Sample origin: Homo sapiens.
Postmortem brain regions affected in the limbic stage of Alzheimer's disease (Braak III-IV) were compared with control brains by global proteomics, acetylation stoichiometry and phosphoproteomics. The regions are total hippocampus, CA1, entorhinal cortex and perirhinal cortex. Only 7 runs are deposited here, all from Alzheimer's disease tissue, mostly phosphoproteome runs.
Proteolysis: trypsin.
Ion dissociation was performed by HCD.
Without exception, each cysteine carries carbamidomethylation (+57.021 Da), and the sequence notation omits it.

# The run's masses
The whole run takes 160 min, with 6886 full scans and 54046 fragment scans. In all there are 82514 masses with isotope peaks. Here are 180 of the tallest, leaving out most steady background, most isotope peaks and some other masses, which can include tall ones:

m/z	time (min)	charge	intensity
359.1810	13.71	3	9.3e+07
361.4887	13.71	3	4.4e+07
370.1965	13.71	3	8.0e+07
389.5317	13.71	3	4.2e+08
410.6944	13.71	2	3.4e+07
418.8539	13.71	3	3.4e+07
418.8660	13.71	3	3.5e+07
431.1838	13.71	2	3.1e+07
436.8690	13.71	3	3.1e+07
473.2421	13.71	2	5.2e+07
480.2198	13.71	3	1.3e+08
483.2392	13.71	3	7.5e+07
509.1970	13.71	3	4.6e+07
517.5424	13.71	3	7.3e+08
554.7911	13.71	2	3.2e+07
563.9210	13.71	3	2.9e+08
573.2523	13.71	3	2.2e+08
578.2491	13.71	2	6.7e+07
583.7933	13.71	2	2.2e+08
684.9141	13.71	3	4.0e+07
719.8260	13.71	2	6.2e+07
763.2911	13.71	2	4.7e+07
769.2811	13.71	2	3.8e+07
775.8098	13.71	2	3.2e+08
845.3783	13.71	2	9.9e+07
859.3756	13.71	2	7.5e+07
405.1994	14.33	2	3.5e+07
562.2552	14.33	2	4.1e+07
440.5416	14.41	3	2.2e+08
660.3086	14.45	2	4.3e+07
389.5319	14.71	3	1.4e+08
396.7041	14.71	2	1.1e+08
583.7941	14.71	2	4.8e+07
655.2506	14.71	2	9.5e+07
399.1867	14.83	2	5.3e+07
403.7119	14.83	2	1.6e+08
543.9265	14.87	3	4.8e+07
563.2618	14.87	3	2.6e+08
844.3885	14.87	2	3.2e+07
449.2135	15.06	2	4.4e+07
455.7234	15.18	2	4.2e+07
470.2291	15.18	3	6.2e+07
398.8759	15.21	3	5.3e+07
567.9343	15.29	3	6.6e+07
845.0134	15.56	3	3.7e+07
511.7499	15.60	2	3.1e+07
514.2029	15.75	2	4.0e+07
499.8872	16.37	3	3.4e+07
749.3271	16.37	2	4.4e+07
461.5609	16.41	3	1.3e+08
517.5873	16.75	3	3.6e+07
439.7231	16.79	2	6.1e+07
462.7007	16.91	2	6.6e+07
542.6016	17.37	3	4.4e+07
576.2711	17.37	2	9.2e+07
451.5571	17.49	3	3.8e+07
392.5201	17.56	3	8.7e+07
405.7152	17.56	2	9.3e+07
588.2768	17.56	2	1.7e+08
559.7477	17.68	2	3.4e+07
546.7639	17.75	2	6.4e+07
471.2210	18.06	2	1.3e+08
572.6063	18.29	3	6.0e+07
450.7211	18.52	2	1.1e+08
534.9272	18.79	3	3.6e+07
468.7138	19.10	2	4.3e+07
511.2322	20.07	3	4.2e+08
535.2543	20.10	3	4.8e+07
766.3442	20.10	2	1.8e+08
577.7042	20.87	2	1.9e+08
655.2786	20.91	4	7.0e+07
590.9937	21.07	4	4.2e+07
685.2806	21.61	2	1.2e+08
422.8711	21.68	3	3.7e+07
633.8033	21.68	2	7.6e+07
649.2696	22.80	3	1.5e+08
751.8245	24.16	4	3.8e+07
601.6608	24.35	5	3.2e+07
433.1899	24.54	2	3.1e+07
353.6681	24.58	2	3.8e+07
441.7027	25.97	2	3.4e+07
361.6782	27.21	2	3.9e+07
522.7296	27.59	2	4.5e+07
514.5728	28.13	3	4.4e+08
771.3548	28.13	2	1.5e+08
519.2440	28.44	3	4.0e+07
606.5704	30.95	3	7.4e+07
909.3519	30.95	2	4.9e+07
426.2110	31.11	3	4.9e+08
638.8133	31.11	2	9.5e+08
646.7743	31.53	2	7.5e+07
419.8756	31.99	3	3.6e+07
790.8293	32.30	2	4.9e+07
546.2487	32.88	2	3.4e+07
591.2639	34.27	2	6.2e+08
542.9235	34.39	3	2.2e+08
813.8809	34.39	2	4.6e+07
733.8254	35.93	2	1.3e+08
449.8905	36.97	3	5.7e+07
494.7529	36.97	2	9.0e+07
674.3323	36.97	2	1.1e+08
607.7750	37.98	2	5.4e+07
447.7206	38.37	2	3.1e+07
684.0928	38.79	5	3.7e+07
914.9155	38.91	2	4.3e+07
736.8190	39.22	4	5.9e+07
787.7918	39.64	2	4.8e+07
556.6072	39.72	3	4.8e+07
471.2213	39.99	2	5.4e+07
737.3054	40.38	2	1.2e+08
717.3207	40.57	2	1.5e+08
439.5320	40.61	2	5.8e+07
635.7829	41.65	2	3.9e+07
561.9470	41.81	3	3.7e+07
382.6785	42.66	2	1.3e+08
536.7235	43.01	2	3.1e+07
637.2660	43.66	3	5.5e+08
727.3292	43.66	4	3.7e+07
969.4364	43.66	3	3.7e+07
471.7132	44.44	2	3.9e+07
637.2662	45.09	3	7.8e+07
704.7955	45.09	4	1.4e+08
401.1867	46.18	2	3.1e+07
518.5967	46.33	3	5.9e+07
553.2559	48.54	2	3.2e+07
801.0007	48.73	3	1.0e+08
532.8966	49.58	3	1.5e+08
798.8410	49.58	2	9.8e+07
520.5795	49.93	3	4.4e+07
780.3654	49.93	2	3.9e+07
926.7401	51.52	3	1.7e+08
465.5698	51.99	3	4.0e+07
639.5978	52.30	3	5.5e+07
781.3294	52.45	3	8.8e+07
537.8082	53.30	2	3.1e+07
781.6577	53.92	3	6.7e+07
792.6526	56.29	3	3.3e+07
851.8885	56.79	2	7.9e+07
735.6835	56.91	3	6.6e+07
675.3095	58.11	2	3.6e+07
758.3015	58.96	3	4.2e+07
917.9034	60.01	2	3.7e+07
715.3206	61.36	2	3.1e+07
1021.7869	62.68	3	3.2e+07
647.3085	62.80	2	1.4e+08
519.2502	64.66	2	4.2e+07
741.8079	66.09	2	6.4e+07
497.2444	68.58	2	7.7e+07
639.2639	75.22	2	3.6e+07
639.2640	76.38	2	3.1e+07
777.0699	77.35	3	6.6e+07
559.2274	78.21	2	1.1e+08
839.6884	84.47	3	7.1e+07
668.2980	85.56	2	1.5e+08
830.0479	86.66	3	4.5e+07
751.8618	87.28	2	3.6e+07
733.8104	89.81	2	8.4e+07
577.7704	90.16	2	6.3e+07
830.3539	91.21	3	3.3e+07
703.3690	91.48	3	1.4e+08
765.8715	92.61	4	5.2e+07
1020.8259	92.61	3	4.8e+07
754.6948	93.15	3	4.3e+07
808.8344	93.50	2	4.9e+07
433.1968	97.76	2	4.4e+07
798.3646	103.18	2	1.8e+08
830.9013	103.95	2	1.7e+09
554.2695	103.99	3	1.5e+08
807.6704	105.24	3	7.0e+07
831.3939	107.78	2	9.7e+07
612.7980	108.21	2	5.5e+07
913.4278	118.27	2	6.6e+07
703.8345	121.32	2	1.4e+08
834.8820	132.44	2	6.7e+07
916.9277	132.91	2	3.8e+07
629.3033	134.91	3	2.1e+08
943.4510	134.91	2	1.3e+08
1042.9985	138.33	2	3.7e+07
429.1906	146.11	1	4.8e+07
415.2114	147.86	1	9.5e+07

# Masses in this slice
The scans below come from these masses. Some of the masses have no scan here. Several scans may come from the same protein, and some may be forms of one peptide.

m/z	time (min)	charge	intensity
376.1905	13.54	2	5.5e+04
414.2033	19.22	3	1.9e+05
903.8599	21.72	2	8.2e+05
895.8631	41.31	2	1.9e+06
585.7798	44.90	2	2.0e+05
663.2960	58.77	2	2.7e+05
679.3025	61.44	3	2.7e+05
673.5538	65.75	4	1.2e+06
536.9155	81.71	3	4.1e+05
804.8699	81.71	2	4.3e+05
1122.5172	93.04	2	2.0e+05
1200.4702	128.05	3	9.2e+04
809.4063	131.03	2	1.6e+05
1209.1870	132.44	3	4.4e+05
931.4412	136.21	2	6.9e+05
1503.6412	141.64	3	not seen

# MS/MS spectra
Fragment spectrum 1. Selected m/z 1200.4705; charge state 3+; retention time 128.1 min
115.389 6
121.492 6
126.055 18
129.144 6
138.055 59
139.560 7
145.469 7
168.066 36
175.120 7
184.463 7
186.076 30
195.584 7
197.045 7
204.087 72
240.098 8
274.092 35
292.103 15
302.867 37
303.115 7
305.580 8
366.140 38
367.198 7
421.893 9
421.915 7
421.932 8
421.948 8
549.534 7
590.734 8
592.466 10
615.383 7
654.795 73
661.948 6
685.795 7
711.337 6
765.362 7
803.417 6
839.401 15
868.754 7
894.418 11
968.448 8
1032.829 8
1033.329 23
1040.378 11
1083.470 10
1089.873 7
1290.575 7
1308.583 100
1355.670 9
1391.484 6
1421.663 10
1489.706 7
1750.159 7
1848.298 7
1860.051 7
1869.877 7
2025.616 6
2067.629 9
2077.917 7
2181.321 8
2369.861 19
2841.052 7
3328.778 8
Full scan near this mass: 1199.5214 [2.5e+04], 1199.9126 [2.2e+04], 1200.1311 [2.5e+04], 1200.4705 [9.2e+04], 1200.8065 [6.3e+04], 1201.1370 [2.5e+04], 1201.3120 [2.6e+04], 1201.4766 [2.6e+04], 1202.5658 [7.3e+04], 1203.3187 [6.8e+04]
Peptide call: FYYS(+79.97)EDDHGDECSYTDLLPQDEGGGGYSSVR selected as M+1 [30%] or FYYSEDDHGDECS(+79.97)YTDLLPQDEGGGGYSSVR selected as M+1 [10%] or none of these [60%]
The fragments leave the site open.
Annotation under the best match:
mz,ion
175.120,y1
839.401,y9
968.448,y10
1083.470,y11
1308.583,y13
654.795,y13++
1421.663,y14
711.337,y14++
1032.829,b16++
1290.575,y13-H2O
1040.378,b17-H3PO4++
2369.861,b19-H2O
1033.329,b16++ M+1

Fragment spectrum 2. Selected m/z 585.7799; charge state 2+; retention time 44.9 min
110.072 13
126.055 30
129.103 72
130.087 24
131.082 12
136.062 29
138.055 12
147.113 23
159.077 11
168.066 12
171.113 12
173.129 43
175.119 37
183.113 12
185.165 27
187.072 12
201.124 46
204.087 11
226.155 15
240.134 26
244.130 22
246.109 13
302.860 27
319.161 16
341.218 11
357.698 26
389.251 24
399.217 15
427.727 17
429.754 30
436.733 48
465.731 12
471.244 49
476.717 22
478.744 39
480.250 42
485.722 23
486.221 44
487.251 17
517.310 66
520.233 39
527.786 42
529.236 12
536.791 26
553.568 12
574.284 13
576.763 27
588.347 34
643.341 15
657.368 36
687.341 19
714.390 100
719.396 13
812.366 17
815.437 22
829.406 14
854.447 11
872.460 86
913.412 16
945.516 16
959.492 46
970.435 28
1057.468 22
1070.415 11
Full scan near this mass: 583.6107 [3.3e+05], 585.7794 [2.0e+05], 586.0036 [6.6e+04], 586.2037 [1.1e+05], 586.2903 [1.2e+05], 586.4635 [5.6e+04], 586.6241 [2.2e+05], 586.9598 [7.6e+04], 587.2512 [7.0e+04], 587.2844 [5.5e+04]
Peptide call: LSGTGS(+79.97)AGATIR [99%]
Annotation:
mz,ion
175.119,y1
389.251,y3
517.310,y5
588.347,y6
812.366,y8
913.412,y9
970.435,y10
485.722,y10++
1057.468,y11
529.236,y11++
201.124,b2
657.368,y7-H3PO4
714.390,y8-H3PO4
357.698,y8-H3PO4++
815.437,y9-H3PO4
872.460,y10-H3PO4
436.733,y10-H3PO4++
476.717,y10-H2O++
959.492,y11-H3PO4
480.250,y11-H3PO4++
520.233,y11-H2O++
183.113,b2-H2O
240.134,b3-H2O
173.129,a2
536.791,p-H3PO4++
131.082,int GT-CO
159.077,int GT
246.109,int SGT

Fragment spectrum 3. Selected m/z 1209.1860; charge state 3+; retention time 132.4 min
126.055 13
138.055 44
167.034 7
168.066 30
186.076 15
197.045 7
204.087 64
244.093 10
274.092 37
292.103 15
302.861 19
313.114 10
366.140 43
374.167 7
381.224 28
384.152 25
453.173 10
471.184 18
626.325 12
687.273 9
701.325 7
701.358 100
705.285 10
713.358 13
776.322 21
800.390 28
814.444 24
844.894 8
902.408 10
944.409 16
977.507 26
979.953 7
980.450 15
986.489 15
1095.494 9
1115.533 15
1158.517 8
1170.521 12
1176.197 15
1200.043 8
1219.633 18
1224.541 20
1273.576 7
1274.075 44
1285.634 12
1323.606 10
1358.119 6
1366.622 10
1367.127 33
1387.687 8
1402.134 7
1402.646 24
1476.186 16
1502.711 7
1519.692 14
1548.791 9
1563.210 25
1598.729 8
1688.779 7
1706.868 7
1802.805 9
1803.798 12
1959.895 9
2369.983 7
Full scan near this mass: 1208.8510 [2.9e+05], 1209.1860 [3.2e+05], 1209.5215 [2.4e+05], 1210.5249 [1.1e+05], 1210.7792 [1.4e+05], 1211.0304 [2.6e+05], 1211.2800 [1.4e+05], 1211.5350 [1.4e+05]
Peptide call: S(+79.97)SSSASSFASVVEETEGVDGEDTGLESVSSSGTPHK selected as M+2 [25%] or SSSSAS(+79.97)SFASVVEETEGVDGEDTGLESVSSSGTPHK selected as M+2 [20%] or SSS(+79.97)SASSFASVVEETEGVDGEDTGLESVSSSGTPHK selected as M+2 [10%] or SSSS(+79.97)ASSFASVVEETEGVDGEDTGLESVSSSGTPHK selected as M+2 [10%] or none of these [35%]
The fragments leave the site open.
Annotation under the best match:
mz,ion
381.224,y3
626.325,y6
713.358,y7
800.390,y8
986.489,y10
1115.533,y11
1285.634,y13
1802.805,y18
979.953,y20++
1273.576,y25++
1366.622,y27++
1402.134,y28++
1358.119,y27-NH3++
244.093,b3-H3PO4
980.450,y20++ M+1
1274.075,y25++ M+1
1367.127,y27++ M+1
1402.646,y28++ M+1
1803.798,y18 M+1

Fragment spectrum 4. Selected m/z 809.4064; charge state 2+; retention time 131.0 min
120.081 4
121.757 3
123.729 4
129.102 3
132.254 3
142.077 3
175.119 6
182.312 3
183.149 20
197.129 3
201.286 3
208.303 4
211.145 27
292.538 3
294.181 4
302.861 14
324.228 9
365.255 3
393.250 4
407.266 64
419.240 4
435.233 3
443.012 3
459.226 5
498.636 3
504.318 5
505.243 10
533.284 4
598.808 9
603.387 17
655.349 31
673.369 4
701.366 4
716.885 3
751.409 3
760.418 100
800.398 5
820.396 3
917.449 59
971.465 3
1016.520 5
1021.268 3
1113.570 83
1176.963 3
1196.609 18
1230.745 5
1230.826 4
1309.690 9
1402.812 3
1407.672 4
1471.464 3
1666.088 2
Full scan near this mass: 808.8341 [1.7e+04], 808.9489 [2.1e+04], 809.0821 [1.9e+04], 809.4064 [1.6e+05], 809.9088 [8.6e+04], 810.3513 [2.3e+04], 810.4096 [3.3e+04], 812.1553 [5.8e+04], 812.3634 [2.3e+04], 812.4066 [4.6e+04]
Peptide call: PLLT(+79.97)PVPASENPFR [99%]
Annotation:
mz,ion
175.119,y1
419.240,y3
533.284,y4
820.396,y7
917.449,y8
459.226,y8++
1016.520,y9
1113.570,y10
1407.672,y12
211.145,b2
324.228,b3
505.243,b4
701.366,b6
1196.609,y11-H3PO4
598.808,y11-H3PO4++
1309.690,y12-H3PO4
655.349,y12-H3PO4++
407.266,b4-H3PO4
504.318,b5-H3PO4
603.387,b6-H3PO4
183.149,a2
673.369,a6
760.418,p-H3PO4++
800.398,p-H2O++
197.129,int PV
294.181,int PVP
120.081,imm(F)

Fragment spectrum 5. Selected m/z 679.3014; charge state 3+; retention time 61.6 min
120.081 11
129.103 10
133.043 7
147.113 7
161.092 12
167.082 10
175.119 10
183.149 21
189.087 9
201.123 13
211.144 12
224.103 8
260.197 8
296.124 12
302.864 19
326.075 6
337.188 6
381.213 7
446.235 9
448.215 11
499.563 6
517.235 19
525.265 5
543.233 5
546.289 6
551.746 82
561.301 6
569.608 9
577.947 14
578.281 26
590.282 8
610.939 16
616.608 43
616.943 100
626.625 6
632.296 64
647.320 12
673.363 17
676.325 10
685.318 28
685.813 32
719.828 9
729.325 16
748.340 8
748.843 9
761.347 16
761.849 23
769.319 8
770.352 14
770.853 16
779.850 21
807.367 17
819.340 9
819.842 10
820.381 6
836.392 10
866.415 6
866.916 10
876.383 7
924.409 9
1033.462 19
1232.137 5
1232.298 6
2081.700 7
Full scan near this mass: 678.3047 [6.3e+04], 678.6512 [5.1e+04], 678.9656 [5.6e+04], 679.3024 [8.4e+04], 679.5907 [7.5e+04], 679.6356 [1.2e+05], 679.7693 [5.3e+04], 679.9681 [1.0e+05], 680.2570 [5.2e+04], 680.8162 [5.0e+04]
Peptide call: TSPLTS(+79.97)PTNCSHGGLSPSR [85%] or none of these [15%]
Annotation:
mz,ion
175.119,y1
446.235,y4
673.363,y7
337.188,y7++
685.318,y13++
819.340,y15++
924.409,y17++
616.608,y17+++
189.087,b2
719.828,y14-H3PO4++
770.352,y15-H3PO4++
381.213,b4-H2O
161.092,a2
133.043,imm(C(cam))
770.853,y15-H3PO4++ M+1
819.842,y15++ M+1

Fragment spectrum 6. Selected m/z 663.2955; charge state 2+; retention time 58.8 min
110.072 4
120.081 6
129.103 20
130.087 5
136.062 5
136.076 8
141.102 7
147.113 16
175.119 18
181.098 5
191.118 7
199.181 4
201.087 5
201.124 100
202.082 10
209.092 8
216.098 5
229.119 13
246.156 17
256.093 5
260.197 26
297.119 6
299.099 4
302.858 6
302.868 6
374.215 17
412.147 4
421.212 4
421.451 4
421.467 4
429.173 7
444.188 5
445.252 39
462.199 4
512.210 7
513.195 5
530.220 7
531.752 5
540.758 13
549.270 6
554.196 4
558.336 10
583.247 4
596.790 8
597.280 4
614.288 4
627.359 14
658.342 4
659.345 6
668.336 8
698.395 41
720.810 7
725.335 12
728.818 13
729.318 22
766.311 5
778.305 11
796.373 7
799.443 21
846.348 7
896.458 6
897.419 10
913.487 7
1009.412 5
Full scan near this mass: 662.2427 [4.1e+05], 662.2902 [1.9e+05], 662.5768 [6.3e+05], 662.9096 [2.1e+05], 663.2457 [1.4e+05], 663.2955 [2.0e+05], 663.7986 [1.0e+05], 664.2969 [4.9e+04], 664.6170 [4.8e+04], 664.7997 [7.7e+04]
Peptide call: (+42.01)-ASNNTAS(+79.97)IAQAR [99%]
Annotation:
mz,ion
175.119,y1
246.156,y2
374.215,y3
445.252,y4
558.336,y5
725.335,y6
796.373,y7
897.419,y8
201.087,b2
429.173,b4
530.220,b5
627.359,y6-H3PO4
698.395,y7-H3PO4
799.443,y8-H3PO4
913.487,y9-H3PO4
297.119,b3-H2O
412.147,b4-NH3
512.210,b5-H2O
513.195,b5-NH3
583.247,b6-H2O

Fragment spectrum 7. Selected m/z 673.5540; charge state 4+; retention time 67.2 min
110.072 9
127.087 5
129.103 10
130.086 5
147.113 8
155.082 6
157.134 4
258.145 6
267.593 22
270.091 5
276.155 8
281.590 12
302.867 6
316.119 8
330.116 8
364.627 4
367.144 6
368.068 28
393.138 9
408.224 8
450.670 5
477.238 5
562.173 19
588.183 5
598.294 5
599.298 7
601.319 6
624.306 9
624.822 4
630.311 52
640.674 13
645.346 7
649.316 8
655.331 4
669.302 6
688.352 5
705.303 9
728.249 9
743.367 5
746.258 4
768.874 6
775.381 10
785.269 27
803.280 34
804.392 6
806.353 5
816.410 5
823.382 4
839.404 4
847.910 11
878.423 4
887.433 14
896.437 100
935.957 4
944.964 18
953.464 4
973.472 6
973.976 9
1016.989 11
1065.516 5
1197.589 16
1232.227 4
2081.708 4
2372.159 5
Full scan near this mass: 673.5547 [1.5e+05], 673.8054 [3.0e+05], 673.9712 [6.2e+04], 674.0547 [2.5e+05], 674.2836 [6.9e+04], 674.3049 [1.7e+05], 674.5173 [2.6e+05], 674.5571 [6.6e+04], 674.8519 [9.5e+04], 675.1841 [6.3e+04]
Peptide call: DDDESPGLY(+79.97)GFLHVIVHS(+79.97)AKGFK [40%] or none of these [60%]
Annotation:
mz,ion
147.113,y1
953.464,y8
477.238,y8++
1016.989,y17++
1065.516,y18++
562.173,b5
129.103,y1-H2O
130.086,y1-NH3
669.302,p-NH3++++
110.072,imm(H)

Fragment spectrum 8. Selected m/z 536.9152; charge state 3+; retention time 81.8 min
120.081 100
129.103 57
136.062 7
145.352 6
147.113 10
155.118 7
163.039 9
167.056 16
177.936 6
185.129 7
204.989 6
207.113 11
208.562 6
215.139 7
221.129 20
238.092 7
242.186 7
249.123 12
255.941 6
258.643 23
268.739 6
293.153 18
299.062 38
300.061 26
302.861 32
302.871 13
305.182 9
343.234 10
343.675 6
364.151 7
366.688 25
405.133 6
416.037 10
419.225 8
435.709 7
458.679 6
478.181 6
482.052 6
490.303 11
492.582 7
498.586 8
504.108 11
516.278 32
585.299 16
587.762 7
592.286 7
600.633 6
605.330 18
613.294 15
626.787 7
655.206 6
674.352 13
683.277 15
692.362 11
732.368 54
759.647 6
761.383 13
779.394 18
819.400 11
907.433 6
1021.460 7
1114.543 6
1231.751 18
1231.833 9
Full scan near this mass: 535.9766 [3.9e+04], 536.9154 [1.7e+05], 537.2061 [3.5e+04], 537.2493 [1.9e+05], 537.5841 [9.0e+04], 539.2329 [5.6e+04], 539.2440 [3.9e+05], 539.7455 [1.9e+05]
Peptide call: KLTFDSSFS(+79.97)PNTGK [99%]
Annotation:
mz,ion
147.113,y1
305.182,y3
419.225,y4
516.278,y5
258.643,y5++
683.277,y6
242.186,b2
343.234,b3
490.303,b4
605.330,b5
692.362,b6
779.394,b7
129.103,y1-H2O
585.299,y6-H3PO4
293.153,y6-H3PO4++
732.368,y7-H3PO4
366.688,y7-H3PO4++
819.400,y8-H3PO4
1021.460,y10-H3PO4
674.352,b6-H2O
761.383,b7-H2O
215.139,int LT
221.129,int TF-CO
249.123,int TF
364.151,int TFD
120.081,imm(F)

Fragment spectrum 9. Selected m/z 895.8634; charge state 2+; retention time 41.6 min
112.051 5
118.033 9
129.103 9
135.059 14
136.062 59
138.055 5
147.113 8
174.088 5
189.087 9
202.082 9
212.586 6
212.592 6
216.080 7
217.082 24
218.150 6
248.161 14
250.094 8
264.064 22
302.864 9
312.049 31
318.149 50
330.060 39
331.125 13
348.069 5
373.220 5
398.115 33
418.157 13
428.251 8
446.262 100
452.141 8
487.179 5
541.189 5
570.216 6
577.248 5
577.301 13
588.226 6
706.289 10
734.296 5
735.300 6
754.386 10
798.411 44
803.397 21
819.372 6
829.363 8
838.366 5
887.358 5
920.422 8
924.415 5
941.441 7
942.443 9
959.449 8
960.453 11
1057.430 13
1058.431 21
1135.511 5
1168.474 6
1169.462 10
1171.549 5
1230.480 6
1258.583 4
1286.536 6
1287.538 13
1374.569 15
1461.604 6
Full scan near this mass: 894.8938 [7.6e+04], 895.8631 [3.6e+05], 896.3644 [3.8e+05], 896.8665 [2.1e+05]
Peptide call: SENSSTQSS(+79.97)PEMPTTK [75%] or SENSSTQS(+79.97)SPEMPTTK [25%]
The fragments leave the site open.
Annotation under the best match:
mz,ion
147.113,y1
248.161,y2
446.262,y4
577.301,y5
803.397,y7
1057.430,y9
1286.536,y11
217.082,b2
331.125,b3
418.157,b4
734.296,b7
129.103,y1-H2O
428.251,y4-H2O
959.449,y9-H3PO4
487.179,b5-H2O
588.226,b6-H2O
189.087,a2

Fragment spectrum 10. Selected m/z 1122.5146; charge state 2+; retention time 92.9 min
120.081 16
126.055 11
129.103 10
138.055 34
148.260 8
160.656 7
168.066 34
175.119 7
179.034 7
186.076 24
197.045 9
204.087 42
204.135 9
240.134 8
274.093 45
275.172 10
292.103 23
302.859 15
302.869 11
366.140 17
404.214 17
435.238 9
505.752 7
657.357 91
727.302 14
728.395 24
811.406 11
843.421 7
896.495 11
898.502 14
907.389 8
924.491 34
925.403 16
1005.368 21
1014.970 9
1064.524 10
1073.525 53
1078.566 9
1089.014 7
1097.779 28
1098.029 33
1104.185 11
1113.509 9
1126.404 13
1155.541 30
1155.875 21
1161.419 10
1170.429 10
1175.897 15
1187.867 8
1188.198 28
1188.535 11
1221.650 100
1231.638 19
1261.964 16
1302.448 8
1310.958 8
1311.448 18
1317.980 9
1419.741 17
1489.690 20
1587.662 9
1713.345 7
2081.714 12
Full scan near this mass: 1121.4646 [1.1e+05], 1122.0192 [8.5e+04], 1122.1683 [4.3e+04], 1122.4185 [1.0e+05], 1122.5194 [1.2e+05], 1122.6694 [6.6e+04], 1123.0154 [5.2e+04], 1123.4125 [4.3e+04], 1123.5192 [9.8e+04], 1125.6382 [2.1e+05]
Peptide call: SQGGGDGVS(+79.97)PTPPEGLAPGVEAGK [80%] or S(+79.97)QGGGDGVSPTPPEGLAPGVEAGK [10%]
The fragments leave the site open.
Annotation under the best match:
mz,ion
204.135,y2
275.172,y3
404.214,y4
657.357,y7
728.395,y8
898.502,y10
1221.650,y13
1419.741,y15
1014.970,y22++
1587.662,b17
129.103,y1-H2O
727.302,b9-H3PO4
925.403,b11-H3PO4
1005.368,b11-H2O
1489.690,b17-H3PO4
1073.525,p-H3PO4++
1113.509,p-H2O++

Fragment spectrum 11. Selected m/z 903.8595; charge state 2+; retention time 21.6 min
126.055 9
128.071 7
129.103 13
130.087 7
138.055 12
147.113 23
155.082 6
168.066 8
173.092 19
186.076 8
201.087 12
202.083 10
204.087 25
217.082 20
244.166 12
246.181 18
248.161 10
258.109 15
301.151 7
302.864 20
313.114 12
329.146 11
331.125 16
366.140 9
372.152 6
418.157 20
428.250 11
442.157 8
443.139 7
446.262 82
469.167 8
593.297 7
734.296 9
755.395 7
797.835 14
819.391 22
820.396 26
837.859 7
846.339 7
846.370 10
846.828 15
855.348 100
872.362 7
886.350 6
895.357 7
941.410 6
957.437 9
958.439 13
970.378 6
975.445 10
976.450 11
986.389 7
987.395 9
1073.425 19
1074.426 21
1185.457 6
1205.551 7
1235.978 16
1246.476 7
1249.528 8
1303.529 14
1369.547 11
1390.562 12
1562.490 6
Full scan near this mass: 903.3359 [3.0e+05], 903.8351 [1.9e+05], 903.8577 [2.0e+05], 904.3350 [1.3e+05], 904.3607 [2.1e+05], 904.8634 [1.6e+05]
Peptide call: SENSSTQSS(+79.97)PEM(+15.99)PTTK [95%]
Annotation:
mz,ion
147.113,y1
248.161,y2
446.262,y4
593.297,y5
819.391,y7
986.389,y8
1073.425,y9
217.082,b2
331.125,b3
418.157,b4
734.296,b7
129.103,y1-H2O
130.087,y1-NH3
428.250,y4-H2O
755.395,y7-CH4SO
975.445,y9-H3PO4
313.114,b3-H2O
987.395,b10-H3PO4
976.450,y9-H3PO4 M+1
1074.426,y9 M+1

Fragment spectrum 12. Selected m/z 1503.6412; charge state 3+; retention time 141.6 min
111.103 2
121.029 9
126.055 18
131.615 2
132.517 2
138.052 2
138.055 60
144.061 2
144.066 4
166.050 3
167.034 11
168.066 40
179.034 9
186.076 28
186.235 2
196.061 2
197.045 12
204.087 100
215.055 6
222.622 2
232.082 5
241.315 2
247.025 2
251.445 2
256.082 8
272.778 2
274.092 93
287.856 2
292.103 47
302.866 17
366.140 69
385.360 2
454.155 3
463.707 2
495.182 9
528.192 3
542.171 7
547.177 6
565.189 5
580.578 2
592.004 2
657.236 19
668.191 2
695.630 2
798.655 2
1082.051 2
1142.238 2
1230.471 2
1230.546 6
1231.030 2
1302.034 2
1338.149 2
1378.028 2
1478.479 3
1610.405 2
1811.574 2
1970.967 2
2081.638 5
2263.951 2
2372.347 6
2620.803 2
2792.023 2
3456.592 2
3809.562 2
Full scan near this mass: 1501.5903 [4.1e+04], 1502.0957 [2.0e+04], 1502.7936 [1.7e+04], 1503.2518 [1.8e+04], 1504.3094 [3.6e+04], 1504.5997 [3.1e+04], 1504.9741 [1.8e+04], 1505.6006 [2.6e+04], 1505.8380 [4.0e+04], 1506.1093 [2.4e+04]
Peptide call: unidentified

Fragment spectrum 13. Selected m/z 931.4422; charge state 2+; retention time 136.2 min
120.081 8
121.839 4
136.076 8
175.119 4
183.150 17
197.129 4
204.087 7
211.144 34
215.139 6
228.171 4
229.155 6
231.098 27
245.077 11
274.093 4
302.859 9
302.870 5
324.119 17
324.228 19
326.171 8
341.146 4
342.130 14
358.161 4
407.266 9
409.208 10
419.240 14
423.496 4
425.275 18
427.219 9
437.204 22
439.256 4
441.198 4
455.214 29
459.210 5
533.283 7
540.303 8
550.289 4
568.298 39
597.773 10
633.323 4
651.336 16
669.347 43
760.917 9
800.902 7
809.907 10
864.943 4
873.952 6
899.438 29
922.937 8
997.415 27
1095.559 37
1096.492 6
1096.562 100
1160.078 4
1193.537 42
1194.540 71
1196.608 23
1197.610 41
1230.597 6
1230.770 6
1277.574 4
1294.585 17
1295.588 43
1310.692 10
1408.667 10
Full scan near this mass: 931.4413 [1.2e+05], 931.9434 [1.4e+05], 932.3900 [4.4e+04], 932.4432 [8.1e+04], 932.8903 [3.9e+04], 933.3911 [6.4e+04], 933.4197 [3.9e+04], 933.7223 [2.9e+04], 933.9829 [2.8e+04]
Relative to scan 4, the neutral mass is about 244.07 Da heavier. Shared peaks include scan 4's y1, y3 and y4. Shifted by that mass: that scan's b2 to 455.214 (b4 here), b3 to 568.298 (b5 here).
Peptide call: EDPLLTPVPAS(+79.97)ENPFR [99%]
Annotation:
mz,ion
175.119,y1
419.240,y3
533.283,y4
997.415,y8
1096.492,y9
1193.537,y10
1294.585,y11
245.077,b2
342.130,b3
455.214,b4
568.298,b5
669.347,b6
899.438,y8-H3PO4
1095.559,y10-H3PO4
1196.608,y11-H3PO4
324.119,b3-H2O
437.204,b4-H2O
550.289,b5-H2O
651.336,b6-H2O
427.219,a4
540.303,a5
183.150,int PL-CO
197.129,int PV
211.144,int PL
215.139,int LT
324.228,int PLL
326.171,int DPL
341.146,int ENP
425.275,int PLLT
439.256,int DPLL
120.081,imm(F)

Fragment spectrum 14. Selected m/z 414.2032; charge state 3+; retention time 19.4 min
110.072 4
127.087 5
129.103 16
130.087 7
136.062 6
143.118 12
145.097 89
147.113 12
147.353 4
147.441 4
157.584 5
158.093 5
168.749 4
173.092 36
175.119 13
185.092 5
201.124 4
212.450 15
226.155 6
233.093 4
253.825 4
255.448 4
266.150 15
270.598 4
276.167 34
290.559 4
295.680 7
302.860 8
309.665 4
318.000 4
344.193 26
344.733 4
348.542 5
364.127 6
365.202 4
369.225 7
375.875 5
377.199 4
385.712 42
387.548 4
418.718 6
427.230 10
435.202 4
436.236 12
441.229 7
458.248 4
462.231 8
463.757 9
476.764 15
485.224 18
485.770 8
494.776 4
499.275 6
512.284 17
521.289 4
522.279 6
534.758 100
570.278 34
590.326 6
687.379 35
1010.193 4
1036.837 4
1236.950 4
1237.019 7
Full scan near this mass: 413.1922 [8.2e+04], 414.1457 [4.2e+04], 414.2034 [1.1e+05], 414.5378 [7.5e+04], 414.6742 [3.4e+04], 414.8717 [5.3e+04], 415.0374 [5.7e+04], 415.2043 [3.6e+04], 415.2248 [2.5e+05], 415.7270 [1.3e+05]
Peptide call: TAVTT(+79.97)PKGETR [95%]
Annotation:
mz,ion
175.119,y1
276.167,y2
462.231,y4
590.326,y5
687.379,y6
344.193,y6++
485.224,y8++
534.758,y9++
570.278,y10++
173.092,b2
158.093,y1-NH3
385.712,y7-H3PO4++
436.236,y8-H3PO4++
485.770,y9-H3PO4++
521.289,y10-H3PO4++
145.097,a2
201.124,int VT
226.155,int PK

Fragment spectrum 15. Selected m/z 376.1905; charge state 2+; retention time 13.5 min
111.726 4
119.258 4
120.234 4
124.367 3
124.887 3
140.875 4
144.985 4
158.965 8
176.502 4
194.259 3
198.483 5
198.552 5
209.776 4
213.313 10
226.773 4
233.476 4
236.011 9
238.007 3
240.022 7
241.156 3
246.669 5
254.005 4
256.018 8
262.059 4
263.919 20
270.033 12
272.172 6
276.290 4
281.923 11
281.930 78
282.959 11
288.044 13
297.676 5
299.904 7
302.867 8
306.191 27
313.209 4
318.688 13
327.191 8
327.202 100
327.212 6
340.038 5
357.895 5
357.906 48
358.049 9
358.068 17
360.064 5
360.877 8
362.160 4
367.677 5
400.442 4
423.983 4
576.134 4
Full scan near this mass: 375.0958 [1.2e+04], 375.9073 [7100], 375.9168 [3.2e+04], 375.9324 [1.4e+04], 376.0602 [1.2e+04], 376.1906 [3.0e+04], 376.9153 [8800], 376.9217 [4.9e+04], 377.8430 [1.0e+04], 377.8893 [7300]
Peptide call: SASSFPR [60%] or none of these [40%]
Annotation:
mz,ion
272.172,y2
367.677,p-NH3++

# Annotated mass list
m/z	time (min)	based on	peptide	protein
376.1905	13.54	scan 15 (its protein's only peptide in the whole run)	SASSFPR (uncertain)	SPATA31D1 (or a close relative), if the peptide is right (rests on one peptide)
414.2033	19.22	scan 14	TAVTT(+79.97)PKGETR	ABR
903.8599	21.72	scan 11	SENSSTQSS(+79.97)PEM(+15.99)PTTK	RAP1GAP
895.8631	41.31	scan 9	SENSSTQSS(+79.97)PEMPTTK (site uncertain)	RAP1GAP
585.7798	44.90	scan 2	LSGTGS(+79.97)AGATIR	PGM1
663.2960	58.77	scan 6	(+42.01)-ASNNTAS(+79.97)IAQAR	GNG2
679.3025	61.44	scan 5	TSPLTS(+79.97)PTNCSHGGLSPSR	CLASP1
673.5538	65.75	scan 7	DDDESPGLY(+79.97)GFLHVIVHS(+79.97)AKGFK (only a guess)	ABR, if the peptide is right
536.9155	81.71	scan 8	KLTFDSSFS(+79.97)PNTGK	VDAC1
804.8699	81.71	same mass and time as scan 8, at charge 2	KLTFDSSFS(+79.97)PNTGK	VDAC1
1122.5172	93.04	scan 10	SQGGGDGVS(+79.97)PTPPEGLAPGVEAGK (site uncertain)	ABR
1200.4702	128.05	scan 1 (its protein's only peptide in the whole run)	FYYS(+79.97)EDDHGDECSYTDLLPQDEGGGGYSSVR selected as M+1 (only a guess)	KCNA4, if the peptide is right (rests on one peptide)
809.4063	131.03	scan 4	PLLT(+79.97)PVPASENPFR	GNG2
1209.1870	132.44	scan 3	S(+79.97)SSSASSFASVVEETEGVDGEDTGLESVSSSGTPHK selected as M+2 (only a guess)	RAP1GAP, if the peptide is right
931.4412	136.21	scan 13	EDPLLTPVPAS(+79.97)ENPFR	GNG2
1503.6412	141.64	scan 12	no label	-

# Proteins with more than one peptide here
- Scans 4, 6 and 13: 3 peptides of Guanine nucleotide-binding protein G(I)/G(S)/G(O) subunit gamma-2 (GNG2, P59768). These scans cover residues 2-13 and 47-62 of its 71 residues.
- Scans 10 and 14: 2 peptides of Active breakpoint cluster region-related protein (ABR, Q12979). These scans cover residues 64-87 and 290-300 of its 859 residues. Scan 7 may belong here too.